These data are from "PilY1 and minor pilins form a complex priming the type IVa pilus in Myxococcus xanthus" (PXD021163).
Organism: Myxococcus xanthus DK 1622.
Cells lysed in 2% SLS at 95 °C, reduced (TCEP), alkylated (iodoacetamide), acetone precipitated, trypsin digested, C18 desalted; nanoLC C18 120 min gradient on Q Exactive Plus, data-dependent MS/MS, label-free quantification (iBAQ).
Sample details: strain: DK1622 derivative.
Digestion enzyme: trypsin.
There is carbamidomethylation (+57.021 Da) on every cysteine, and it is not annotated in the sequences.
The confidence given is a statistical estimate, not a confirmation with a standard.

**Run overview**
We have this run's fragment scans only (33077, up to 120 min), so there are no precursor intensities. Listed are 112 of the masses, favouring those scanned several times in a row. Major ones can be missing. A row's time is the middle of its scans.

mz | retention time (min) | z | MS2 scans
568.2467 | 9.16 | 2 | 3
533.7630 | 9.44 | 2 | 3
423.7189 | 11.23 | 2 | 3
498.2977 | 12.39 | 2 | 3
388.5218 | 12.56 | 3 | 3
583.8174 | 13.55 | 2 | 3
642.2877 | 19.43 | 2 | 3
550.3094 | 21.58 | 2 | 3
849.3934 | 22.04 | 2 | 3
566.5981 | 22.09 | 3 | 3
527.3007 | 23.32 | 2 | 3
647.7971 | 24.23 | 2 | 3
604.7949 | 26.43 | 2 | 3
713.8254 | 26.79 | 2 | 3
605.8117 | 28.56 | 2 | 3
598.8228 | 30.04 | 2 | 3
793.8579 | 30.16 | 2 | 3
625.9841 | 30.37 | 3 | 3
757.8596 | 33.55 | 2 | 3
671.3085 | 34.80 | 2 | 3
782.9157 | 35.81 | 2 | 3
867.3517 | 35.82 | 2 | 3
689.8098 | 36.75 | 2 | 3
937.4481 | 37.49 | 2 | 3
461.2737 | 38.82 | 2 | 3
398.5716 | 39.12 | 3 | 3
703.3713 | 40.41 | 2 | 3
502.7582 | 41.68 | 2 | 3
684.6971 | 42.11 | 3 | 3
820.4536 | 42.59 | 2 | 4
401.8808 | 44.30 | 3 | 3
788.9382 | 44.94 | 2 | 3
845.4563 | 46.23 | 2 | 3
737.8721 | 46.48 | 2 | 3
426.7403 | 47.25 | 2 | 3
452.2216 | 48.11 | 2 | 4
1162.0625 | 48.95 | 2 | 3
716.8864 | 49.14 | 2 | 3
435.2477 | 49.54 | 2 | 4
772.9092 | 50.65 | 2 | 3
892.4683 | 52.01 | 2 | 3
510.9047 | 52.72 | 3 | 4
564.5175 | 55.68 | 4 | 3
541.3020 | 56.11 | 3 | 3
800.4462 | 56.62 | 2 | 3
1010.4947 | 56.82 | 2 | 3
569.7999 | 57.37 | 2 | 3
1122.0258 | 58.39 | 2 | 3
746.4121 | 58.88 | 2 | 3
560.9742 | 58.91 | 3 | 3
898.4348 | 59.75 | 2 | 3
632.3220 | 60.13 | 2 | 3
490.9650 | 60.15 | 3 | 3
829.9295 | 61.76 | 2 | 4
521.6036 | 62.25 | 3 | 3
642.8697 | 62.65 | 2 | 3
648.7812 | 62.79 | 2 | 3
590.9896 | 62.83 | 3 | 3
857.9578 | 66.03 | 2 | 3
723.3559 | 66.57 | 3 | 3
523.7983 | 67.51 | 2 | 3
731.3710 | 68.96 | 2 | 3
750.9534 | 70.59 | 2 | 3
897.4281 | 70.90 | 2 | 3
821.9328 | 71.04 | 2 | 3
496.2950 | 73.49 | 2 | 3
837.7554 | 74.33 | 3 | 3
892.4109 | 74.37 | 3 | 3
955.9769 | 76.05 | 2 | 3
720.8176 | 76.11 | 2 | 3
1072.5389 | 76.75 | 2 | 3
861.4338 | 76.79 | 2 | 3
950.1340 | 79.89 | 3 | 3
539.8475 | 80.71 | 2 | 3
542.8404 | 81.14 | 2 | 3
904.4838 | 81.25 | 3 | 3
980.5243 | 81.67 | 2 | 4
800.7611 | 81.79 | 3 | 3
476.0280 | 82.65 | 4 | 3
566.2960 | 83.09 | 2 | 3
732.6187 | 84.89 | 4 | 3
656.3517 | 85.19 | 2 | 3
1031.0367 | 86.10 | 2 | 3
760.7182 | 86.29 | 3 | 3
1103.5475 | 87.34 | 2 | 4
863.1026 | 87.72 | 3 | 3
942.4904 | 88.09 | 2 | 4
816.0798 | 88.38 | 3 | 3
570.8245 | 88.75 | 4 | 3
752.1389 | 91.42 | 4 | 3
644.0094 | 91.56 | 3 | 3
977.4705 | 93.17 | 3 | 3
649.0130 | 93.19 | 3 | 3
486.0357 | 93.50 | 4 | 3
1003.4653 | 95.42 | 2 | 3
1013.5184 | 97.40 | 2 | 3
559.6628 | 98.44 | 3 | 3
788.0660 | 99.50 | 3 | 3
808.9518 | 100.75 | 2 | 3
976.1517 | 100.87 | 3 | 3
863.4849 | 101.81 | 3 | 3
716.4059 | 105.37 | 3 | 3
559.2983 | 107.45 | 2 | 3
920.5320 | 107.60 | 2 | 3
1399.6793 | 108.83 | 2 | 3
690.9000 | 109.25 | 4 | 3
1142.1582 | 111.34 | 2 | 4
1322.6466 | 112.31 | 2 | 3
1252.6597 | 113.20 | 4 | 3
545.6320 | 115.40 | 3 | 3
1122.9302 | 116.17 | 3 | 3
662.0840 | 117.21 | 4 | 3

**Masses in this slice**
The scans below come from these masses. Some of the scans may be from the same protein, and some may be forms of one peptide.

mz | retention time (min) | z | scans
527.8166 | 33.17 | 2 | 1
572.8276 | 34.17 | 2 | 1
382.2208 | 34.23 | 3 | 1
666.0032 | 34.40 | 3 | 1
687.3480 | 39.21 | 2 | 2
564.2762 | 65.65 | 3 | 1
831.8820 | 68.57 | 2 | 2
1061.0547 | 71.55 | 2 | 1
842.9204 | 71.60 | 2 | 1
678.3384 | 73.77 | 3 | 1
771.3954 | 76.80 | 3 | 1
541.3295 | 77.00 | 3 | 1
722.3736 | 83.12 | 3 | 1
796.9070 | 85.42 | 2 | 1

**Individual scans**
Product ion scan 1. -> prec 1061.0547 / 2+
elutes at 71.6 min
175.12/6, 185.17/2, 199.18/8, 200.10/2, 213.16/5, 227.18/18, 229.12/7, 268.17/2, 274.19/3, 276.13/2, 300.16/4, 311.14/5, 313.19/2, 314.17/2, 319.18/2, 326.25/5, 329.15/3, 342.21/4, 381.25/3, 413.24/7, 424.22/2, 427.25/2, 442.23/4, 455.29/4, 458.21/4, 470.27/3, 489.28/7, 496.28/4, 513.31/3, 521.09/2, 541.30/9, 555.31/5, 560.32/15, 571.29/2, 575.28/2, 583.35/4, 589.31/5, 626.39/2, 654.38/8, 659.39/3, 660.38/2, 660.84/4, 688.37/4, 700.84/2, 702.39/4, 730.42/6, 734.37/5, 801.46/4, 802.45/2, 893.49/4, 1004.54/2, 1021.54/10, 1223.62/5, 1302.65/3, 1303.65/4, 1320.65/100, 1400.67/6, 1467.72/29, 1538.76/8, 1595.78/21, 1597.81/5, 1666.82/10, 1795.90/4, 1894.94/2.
Interpretation: ILVEAGAFPSDQYAVASQVR
Posterior probability: 99%
Source protein: Kynureninase (kynU, Q1DDU5)
Annotation: 175.12 y1; 185.17 int(LV-CO); 199.18 a2; 200.10 int(AGA); 213.16 int(LV); 227.18 b2; 229.12 int(VE); 274.19 y2; 276.13 int(GAF); 300.16 int(VEA); 326.25 b3; 329.15 int(EAGA); 342.21 int(LVE); 413.24 int(LVEA); 455.29 b4; 489.28 y4; 560.32 y5; 583.35 b6; 626.39 a7; 654.38 b7; 659.39 y6; 660.84 y12^2; 730.42 y7; 734.37 y13^2; 801.46 b8; 893.49 y8; 1021.54 y9; 1223.62 y11; 1302.65 y12-H2O; 1303.65 y12-NH3; 1320.65 y12; 1467.72 y13; 1538.76 y14; 1595.78 y15; 1666.82 y16; 1894.94 y18

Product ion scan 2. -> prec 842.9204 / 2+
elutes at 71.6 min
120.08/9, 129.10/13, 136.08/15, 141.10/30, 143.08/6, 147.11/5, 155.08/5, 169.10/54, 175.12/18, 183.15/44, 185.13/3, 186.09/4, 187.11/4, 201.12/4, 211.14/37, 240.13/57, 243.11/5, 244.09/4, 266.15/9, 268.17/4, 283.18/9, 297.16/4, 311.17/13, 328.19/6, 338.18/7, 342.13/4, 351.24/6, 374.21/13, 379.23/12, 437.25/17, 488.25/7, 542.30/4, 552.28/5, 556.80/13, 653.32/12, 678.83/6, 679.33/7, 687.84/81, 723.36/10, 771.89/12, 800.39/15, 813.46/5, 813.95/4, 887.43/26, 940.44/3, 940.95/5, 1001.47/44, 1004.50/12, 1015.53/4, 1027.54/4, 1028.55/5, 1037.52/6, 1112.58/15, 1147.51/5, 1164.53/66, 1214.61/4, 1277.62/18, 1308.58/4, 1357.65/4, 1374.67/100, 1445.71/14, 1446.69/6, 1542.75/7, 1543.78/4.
Interpretation: AAPAPLYNSFTDVYR
Posterior probability: 99%
Source protein: Kynureninase (kynU, Q1DDU5)
Annotation: 120.08 Imm-F; 136.08 Imm-Y; 141.10 int(AP-CO); 143.08 b2; 169.10 int(AP); 175.12 y1; 183.15 int(PL-CO); 211.14 int(PL); 240.13 b3; 266.15 int(PAP); 283.18 a4; 311.17 b4; 338.18 y2; 374.21 int(PLY); 379.23 int(PAPL); 437.25 y3; 488.25 int(PLYN); 542.30 int(PAPLY); 552.28 y4; 653.32 y5; 678.83 y11-H2O^2; 679.33 y11-NH3^2; 687.84 y11^2; 723.36 y12^2; 771.89 y13^2; 800.39 y6; 887.43 y7; 1001.47 y8; 1147.51 y9-NH3; 1164.53 y9; 1277.62 y10; 1357.65 y11-NH3; 1374.67 y11; 1445.71 y12; 1542.75 y13

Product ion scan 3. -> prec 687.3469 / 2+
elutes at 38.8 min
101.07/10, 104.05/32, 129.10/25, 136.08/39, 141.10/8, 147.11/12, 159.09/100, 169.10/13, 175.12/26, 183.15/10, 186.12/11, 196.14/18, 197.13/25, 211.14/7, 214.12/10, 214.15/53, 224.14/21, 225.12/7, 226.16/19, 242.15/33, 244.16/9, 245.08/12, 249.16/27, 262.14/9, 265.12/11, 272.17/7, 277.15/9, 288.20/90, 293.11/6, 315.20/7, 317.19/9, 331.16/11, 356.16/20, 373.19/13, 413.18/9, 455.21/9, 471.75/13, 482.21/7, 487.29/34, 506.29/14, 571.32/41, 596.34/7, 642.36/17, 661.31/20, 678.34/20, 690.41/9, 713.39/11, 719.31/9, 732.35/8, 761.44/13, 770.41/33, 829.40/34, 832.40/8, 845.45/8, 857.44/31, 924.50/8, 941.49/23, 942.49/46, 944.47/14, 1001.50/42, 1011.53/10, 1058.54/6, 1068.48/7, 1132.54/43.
Interpretation: QLMGSSGAAPADLR
Posterior probability: 99%
Source protein: Uncharacterized protein (MXAN_3328, Q1D746)
Annotation: 101.07 a1; 104.05 Imm-M; 141.10 int(AP-CO); 169.10 int(AP); 175.12 y1; 214.15 a2; 224.14 b2-H2O; 225.12 b2-NH3; 242.15 b2; 288.20 y2; 356.16 b3-NH3; 373.19 b3; 413.18 b4-NH3; 571.32 y5; 642.36 y6; 678.34 parent-H2O^2; 713.39 y7; 770.41 y8; 857.44 y9; 944.47 y10; 1001.50 y11; 1068.48 b12-H2O; 1132.54 y12

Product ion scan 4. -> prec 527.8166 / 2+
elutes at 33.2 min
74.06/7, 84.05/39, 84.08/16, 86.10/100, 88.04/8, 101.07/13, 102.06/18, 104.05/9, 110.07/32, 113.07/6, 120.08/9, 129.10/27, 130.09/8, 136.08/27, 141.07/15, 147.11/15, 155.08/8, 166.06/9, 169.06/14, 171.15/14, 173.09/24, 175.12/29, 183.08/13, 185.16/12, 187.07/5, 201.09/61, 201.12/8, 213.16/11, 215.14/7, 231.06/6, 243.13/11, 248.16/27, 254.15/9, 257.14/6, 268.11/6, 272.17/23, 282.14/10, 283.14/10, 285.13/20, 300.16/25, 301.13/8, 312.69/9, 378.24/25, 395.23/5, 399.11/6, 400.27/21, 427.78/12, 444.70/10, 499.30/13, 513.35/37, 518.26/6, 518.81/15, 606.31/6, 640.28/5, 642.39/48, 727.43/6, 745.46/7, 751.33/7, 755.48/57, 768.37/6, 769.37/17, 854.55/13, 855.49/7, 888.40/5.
Interpretation: EAVLELKPR
Posterior probability: 99%
Source protein: Kynureninase (kynU, Q1DDU5)
Annotation: 84.05 Imm-E-H2O; 84.08 Imm-K-NH3; 86.10 Imm-L/I; 102.06 a1; 173.09 a2; 175.12 y1; 183.08 b2-H2O; 185.16 int(VL-CO); 201.09 b2; 213.16 int(VL); 215.14 int(LE-CO); 243.13 int(LE); 272.17 y2; 282.14 b3-H2O; 300.16 b3; 312.69 y5-H2O^2; 378.24 y6^2; 395.23 b4-H2O; 400.27 y3; 427.78 y7^2; 513.35 y4; 518.81 parent-H2O^2; 642.39 y5; 755.48 y6; 854.55 y7

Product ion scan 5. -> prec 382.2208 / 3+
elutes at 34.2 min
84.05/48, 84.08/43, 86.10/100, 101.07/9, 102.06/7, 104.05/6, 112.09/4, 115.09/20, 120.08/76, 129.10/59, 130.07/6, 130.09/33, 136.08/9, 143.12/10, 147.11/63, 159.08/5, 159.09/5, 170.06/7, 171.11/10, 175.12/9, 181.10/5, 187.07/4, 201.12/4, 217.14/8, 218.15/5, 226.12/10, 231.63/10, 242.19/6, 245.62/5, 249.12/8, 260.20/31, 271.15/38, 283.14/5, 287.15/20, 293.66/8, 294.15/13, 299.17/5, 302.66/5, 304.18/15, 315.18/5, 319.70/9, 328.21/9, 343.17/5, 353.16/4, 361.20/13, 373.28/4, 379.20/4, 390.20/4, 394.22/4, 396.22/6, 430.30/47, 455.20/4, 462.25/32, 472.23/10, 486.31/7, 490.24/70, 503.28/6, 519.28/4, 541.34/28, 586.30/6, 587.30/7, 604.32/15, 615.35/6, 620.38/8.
Interpretation: FRGEPQGLLK
Posterior probability: 99%
Source protein: Kynureninase (kynU, Q1DDU5)
Annotation: 84.05 Imm-E-H2O; 84.08 Imm-K-NH3; 86.10 Imm-L/I; 101.07 Imm-Q; 102.06 Imm-E; 112.09 Imm-R-NH3; 120.08 Imm-F; 129.10 y1-H2O; 130.09 y1-NH3; 143.12 int(GL-CO); 147.11 y1; 159.08 int(GE-CO); 171.11 int(GL); 187.07 int(GE); 226.12 int(PQ); 242.19 y2-H2O; 245.62 b4^2; 260.20 y2; 283.14 int(PQG); 287.15 b2-NH3; 294.15 b5^2; 299.17 int(QGL); 304.18 b2; 319.70 y6-NH3^2; 328.21 y6^2; 343.17 int(RGE); 361.20 b3; 373.28 y3; 396.22 int(PQGL); 430.30 y4; 462.25 a4; 472.23 b4-H2O; 490.24 b4; 541.34 y5-NH3; 587.30 b5

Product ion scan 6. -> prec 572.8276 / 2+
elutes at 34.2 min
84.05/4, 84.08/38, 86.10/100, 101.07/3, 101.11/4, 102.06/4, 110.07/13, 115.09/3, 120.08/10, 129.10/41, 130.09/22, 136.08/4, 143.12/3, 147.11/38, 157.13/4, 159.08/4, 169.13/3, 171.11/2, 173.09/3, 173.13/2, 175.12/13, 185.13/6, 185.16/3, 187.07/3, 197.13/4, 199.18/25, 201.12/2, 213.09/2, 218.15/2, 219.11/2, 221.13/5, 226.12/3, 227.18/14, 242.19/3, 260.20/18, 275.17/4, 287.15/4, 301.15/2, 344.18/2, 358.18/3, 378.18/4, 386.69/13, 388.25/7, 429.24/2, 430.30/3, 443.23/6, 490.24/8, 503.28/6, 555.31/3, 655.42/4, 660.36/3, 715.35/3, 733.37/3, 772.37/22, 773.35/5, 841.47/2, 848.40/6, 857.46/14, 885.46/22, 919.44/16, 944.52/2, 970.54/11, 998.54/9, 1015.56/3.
The same neutral mass as scan 5, in a different charge state and at about the same time. Recurring here: that scan's b4, y1, y2 and y4.
Interpretation: FRGEPQGLLK
Posterior probability: 99%
Source protein: Kynureninase (kynU, Q1DDU5)
Annotation: 84.05 Imm-E-H2O; 84.08 Imm-K-NH3; 86.10 Imm-L/I; 101.07 Imm-Q; 101.11 Imm-K; 102.06 Imm-E; 120.08 Imm-F; 129.10 y1-H2O; 130.09 y1-NH3; 143.12 int(GL-CO); 147.11 y1; 159.08 int(GE-CO); 171.11 int(GL); 187.07 int(GE); 226.12 int(PQ); 242.19 y2-H2O; 260.20 y2; 287.15 b2-NH3; 358.18 b6^2; 378.18 b7-NH3^2; 386.69 b7^2; 430.30 y4; 443.23 b8^2; 490.24 b4; 655.42 y6; 715.35 b6; 772.37 b7; 841.47 y8; 857.46 a8; 885.46 b8; 970.54 a9; 998.54 b9
Another precursor seems to contribute: LLADTEDGLAK (2+, m/z 573.31): 218.15 y2; 227.18 b2; 388.25 y4; 503.28 y5; 733.37 y7; 848.40 y8; 919.44 y9

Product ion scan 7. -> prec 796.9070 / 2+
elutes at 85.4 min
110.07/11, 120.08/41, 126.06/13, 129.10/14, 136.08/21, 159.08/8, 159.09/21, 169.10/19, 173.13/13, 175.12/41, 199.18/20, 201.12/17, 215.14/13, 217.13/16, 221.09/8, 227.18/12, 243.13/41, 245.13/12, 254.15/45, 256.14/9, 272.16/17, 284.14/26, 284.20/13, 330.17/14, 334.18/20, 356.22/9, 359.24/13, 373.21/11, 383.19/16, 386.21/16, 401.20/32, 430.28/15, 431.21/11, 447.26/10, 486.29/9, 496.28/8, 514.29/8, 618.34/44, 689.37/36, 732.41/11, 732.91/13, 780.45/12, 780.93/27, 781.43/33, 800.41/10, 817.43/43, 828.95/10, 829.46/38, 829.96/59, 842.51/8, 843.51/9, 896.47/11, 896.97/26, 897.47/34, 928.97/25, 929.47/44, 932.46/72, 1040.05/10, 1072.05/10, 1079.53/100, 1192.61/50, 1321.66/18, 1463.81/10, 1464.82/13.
Interpretation: ASLELFDQAGMAALR
Posterior probability: 99%
Source protein: Kynureninase (kynU, Q1DDU5)
Annotation: 120.08 Imm-F; 159.08 b2; 173.13 int(SL-CO); 175.12 y1; 201.12 int(SL); 215.14 int(LE-CO); 243.13 int(LE); 254.15 b3-H2O; 272.16 b3; 330.17 int(SLE); 356.22 int(LEL); 359.24 y3; 373.21 a4; 383.19 b4-H2O; 401.20 b4; 430.28 y4; 486.29 a5; 496.28 b5-H2O; 514.29 b5; 618.34 y6; 689.37 y7; 800.41 y8-NH3; 817.43 y8; 932.46 y9; 1079.53 y10; 1192.61 y11; 1321.66 y12

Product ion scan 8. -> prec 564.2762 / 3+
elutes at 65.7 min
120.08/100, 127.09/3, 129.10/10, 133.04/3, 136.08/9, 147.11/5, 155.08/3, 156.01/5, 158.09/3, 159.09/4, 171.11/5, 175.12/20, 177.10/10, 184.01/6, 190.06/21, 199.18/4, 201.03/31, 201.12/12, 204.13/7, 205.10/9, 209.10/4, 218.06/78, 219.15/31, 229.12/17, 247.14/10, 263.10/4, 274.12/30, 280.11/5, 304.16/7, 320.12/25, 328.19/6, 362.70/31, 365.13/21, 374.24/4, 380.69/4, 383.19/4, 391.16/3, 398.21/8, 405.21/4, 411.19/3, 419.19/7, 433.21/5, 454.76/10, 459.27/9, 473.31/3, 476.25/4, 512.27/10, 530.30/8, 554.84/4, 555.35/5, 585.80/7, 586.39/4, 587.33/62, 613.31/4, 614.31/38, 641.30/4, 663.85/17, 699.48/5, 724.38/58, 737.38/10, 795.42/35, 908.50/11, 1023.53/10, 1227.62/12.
Interpretation: GCFVGFDLAHGAGNLR
Posterior probability: 99%
Source protein: Kynureninase (kynU, Q1DDU5)
Annotation: 120.08 Imm-F; 133.04 Imm-C(cam); 158.09 y1-NH3; 175.12 y1; 177.10 int(GF-CO); 190.06 a2; 201.12 int(DL-CO); 205.10 int(GF); 209.10 int(AH); 218.06 b2; 219.15 int(FV-CO); 229.12 int(DL); 247.14 int(FV); 263.10 int(FD); 304.16 int(FVG); 320.12 int(GFD); 362.70 y7^2; 365.13 b3; 398.21 y8^2; 419.19 int(VGFD); 433.21 int(GFDL); 454.76 y9^2; 459.27 y4; 512.27 y10^2; 530.30 y5; 585.80 y11^2; 587.33 y6; 614.31 y12^2; 663.85 y13^2; 724.38 y7; 737.38 y14^2; 795.42 y8; 908.50 y9; 1023.53 y10; 1227.62 y12

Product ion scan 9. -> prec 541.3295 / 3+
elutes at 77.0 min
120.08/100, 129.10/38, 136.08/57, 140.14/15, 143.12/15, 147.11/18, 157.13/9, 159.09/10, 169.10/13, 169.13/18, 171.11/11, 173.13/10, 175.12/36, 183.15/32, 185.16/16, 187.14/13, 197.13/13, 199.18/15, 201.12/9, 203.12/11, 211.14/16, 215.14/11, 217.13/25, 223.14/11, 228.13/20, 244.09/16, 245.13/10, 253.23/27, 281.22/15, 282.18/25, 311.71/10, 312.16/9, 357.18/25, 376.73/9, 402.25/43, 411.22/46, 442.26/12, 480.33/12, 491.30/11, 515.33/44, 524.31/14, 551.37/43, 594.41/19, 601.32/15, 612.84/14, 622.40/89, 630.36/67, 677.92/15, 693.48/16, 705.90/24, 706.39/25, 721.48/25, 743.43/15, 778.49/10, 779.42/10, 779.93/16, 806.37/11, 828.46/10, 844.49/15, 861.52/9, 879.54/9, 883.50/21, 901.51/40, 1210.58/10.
Interpretation: RLPLAAVGTIDLGAVR
Posterior probability: 99%
Source protein: DUF3108 domain-containing protein (MXAN_2637, Q1D917)
Annotation: 175.12 y1; 228.13 int(AVG); 282.18 int(PLA); 311.71 b6^2; 357.18 int(DLGA); 402.25 y4; 442.26 y9-H2O^2; 480.33 b4; 515.33 y5; 551.37 b5; 594.41 a6; 622.40 b6; 630.36 y6; 721.48 b7; 778.49 b8; 844.49 y8; 879.54 b9; 883.50 y9-H2O; 901.51 y9

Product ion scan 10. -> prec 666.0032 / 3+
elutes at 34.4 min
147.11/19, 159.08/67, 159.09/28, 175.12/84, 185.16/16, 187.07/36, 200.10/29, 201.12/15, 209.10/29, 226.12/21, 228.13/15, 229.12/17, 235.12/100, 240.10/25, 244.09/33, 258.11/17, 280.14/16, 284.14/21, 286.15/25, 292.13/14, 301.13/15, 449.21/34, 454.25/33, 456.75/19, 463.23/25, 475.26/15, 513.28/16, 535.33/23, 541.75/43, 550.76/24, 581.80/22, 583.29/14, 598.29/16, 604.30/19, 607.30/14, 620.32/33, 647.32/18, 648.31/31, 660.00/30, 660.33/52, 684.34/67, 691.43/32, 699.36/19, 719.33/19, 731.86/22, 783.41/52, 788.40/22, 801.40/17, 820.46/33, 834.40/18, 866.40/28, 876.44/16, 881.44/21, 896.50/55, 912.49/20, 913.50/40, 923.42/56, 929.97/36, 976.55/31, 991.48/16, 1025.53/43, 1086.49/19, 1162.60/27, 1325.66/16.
Interpretation: HPWLHYHELVTEHAAR
Posterior probability: 99%
Source protein: Kynureninase (kynU, Q1DDU5)
Annotation: 159.09 Imm-W; 175.12 y1; 201.12 int(VT); 209.10 int(HA); 235.12 b2; 280.14 int(HAA); 284.14 int(PW); 301.13 int(HY); 454.25 y4; 513.28 y9^2; 541.75 b8-H2O^2; 550.76 b8^2; 581.80 y10^2; 583.29 y5; 598.29 b9-H2O^2; 607.30 b9^2; 620.32 y15^3; 660.00 parent-H2O^3; 660.33 parent-NH3^3; 684.34 y6; 731.86 y12^2; 783.41 y7; 788.40 y13^2; 834.40 b6; 881.44 y14^2; 896.50 y8; 929.97 y15^2; 1025.53 y9; 1162.60 y10; 1325.66 y11

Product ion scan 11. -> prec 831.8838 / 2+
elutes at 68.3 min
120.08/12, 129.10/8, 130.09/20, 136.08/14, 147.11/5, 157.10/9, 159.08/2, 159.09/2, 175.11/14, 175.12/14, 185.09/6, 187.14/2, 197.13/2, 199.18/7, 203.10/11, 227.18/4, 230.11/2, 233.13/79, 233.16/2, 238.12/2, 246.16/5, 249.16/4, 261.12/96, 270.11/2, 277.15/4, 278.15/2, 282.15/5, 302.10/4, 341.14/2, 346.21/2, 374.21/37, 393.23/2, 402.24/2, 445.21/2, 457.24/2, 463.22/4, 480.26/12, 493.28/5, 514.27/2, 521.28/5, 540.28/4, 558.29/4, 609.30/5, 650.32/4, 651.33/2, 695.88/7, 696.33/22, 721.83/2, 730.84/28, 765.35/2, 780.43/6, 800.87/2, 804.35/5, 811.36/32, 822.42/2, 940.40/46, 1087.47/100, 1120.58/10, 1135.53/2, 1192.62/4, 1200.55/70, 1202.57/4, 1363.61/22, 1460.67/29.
Interpretation: TTPYLFEDSESFAR
Posterior probability: 99%
Source protein: Kynureninase (kynU, Q1DDU5)
Annotation: 120.08 Imm-F; 136.08 Imm-Y; 175.11 a2; 175.12 y1; 185.09 b2-H2O; 203.10 b2; 233.13 int(PY-CO); 246.16 y2; 249.16 int(YL-CO); 261.12 int(PY); 277.15 int(YL); 282.15 b3-H2O; 374.21 int(PYL); 393.23 y3; 445.21 b4-H2O; 463.22 b4; 480.26 y4; 521.28 int(PYLF); 558.29 b5-H2O; 609.30 y5; 650.32 int(PYLFE); 696.33 y6; 721.83 y12-H2O^2; 730.84 y12^2; 765.35 int(PYLFED); 811.36 y7; 940.40 y8; 1087.47 y9; 1200.55 y10; 1363.61 y11; 1460.67 y12

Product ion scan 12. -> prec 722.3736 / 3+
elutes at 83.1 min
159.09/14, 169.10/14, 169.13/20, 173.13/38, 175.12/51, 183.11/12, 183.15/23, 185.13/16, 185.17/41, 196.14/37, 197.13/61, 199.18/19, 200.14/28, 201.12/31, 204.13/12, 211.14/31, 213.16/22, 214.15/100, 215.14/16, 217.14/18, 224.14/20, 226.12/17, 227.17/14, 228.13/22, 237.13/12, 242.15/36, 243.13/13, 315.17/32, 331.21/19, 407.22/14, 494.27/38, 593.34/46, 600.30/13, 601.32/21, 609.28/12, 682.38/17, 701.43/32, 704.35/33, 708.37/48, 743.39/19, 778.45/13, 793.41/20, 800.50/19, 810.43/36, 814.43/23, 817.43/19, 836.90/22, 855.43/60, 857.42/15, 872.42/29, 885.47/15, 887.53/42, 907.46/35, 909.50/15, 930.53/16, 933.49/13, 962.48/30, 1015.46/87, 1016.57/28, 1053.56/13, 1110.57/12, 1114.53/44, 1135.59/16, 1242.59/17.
Interpretation: QLPLKDDLQVCFDVYGVR
Posterior probability: 99%
Source protein: DUF3108 domain-containing protein (MXAN_2637, Q1D917)
Annotation: 175.12 y1; 214.15 a2; 224.14 b2-H2O; 242.15 b2; 331.21 y3; 494.27 y4; 593.34 y5; 682.38 int(PLKDDL); 708.37 y6; 793.41 b7-NH3; 810.43 b7; 855.43 y7; 857.42 y14^2; 962.48 y16^2; 1015.46 y8; 1114.53 y9; 1242.59 y10

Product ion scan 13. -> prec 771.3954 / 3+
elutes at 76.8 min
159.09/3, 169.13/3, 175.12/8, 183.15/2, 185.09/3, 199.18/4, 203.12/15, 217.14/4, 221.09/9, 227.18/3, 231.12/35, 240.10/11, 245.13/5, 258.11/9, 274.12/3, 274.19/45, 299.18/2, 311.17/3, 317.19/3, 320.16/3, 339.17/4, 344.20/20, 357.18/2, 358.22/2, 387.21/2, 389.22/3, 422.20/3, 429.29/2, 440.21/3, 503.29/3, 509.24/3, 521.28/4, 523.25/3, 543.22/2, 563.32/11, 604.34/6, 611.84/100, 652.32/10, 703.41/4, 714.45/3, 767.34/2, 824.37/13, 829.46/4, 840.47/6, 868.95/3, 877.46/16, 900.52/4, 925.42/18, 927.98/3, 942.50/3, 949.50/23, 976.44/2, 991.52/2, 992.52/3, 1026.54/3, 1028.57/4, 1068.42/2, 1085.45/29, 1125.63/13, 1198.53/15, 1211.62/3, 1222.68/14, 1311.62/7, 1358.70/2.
Interpretation: EQVTTPLGQFNAWHVTGTAVR
Posterior probability: 99%
Source protein: DUF3108 domain-containing protein (MXAN_2637, Q1D917)
Annotation: 159.09 Imm-W; 175.12 y1; 240.10 b2-H2O; 258.11 b2; 274.19 y2; 339.17 b3-H2O; 357.18 b3; 440.21 b4-H2O; 503.29 y5; 604.34 y6; 703.41 y7; 840.47 y8; 868.95 y16-NH3^2; 877.46 y16^2; 927.98 y17^2; 1026.54 y9; 1211.62 y11; 1358.70 y12
Another precursor seems to contribute: VMLLCTGDMGFAAR (2+, m/z 771.37): 231.12 b2; 317.19 y3; 344.20 b3; 521.28 y5; 652.32 y6; 824.37 y8; 925.42 y9; 1085.45 y10; 1198.53 y11; 1311.62 y12

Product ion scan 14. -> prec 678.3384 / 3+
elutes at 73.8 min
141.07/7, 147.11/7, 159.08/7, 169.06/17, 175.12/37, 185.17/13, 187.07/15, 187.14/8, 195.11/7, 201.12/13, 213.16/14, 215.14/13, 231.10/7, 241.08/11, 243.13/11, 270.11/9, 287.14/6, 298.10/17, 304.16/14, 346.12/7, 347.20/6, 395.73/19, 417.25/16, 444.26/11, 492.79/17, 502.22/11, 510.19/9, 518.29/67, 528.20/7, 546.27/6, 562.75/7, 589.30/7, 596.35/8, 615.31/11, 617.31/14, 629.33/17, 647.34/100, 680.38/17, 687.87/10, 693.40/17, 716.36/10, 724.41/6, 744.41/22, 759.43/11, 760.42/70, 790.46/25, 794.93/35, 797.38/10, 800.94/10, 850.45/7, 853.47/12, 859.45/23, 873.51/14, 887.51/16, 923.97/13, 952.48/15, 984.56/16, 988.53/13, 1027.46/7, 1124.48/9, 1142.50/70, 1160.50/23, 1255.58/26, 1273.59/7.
Interpretation: EGEETLRTEDILETIER
Posterior probability: 99%
Source protein: Kynureninase (kynU, Q1DDU5)
Annotation: 159.08 a2; 169.06 b2-H2O; 175.12 y1; 187.07 b2; 187.14 int(TL-CO); 215.14 int(TL); 231.10 int(ET); 243.13 int(LE); 287.14 y2-NH3; 298.10 b3-H2O; 304.16 y2; 346.12 int(TED); 417.25 y3; 502.22 int(RTED); 518.29 y4; 528.20 b5-H2O; 629.33 y5-H2O; 647.34 y5; 687.87 y11^2; 744.41 y12^2; 760.42 y6; 794.93 y13^2; 797.38 b7-H2O; 850.45 y14-H2O^2; 859.45 y14^2; 873.51 y7; 923.97 y15^2; 952.48 y16^2; 988.53 y8; 1027.46 b9-H2O; 1142.50 b10-H2O; 1160.50 b10; 1255.58 b11-H2O; 1273.59 b11

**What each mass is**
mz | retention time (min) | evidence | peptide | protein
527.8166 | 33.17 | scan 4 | EAVLELKPR | kynU
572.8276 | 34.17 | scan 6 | FRGEPQGLLK | kynU
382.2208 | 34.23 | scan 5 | FRGEPQGLLK | kynU
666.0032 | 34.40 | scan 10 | HPWLHYHELVTEHAAR | kynU
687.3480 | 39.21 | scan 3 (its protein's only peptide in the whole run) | QLMGSSGAAPADLR | Uncharacterized protein (Q1D746) (rests on one peptide)
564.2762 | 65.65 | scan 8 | GCFVGFDLAHGAGNLR | kynU
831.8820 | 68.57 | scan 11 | TTPYLFEDSESFAR | kynU
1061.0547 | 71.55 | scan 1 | ILVEAGAFPSDQYAVASQVR | kynU
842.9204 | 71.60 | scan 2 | AAPAPLYNSFTDVYR | kynU
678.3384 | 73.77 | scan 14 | EGEETLRTEDILETIER | kynU
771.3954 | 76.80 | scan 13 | EQVTTPLGQFNAWHVTGTAVR | DUF3108 domain-containing protein (Q1D917)
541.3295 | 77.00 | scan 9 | RLPLAAVGTIDLGAVR | DUF3108 domain-containing protein (Q1D917)
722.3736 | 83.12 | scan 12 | QLPLKDDLQVCFDVYGVR | DUF3108 domain-containing protein (Q1D917)
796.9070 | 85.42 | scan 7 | ASLELFDQAGMAALR | kynU

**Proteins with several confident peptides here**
- Scans 1, 2, 4, 5, 6, 7, 8, 10, 11 and 14: 9 peptides of Kynureninase (kynU, Q1DDU5). These scans cover residues 2-15, 80-95, 131-150, 158-183, 217-232, 318-332, 373-382 and 401-415 of its 426 residues.
- Scans 9, 12 and 13: 3 peptides of DUF3108 domain-containing protein (MXAN_2637, Q1D917). These scans cover residues 189-206, 219-239 and 259-274 of its 298 residues.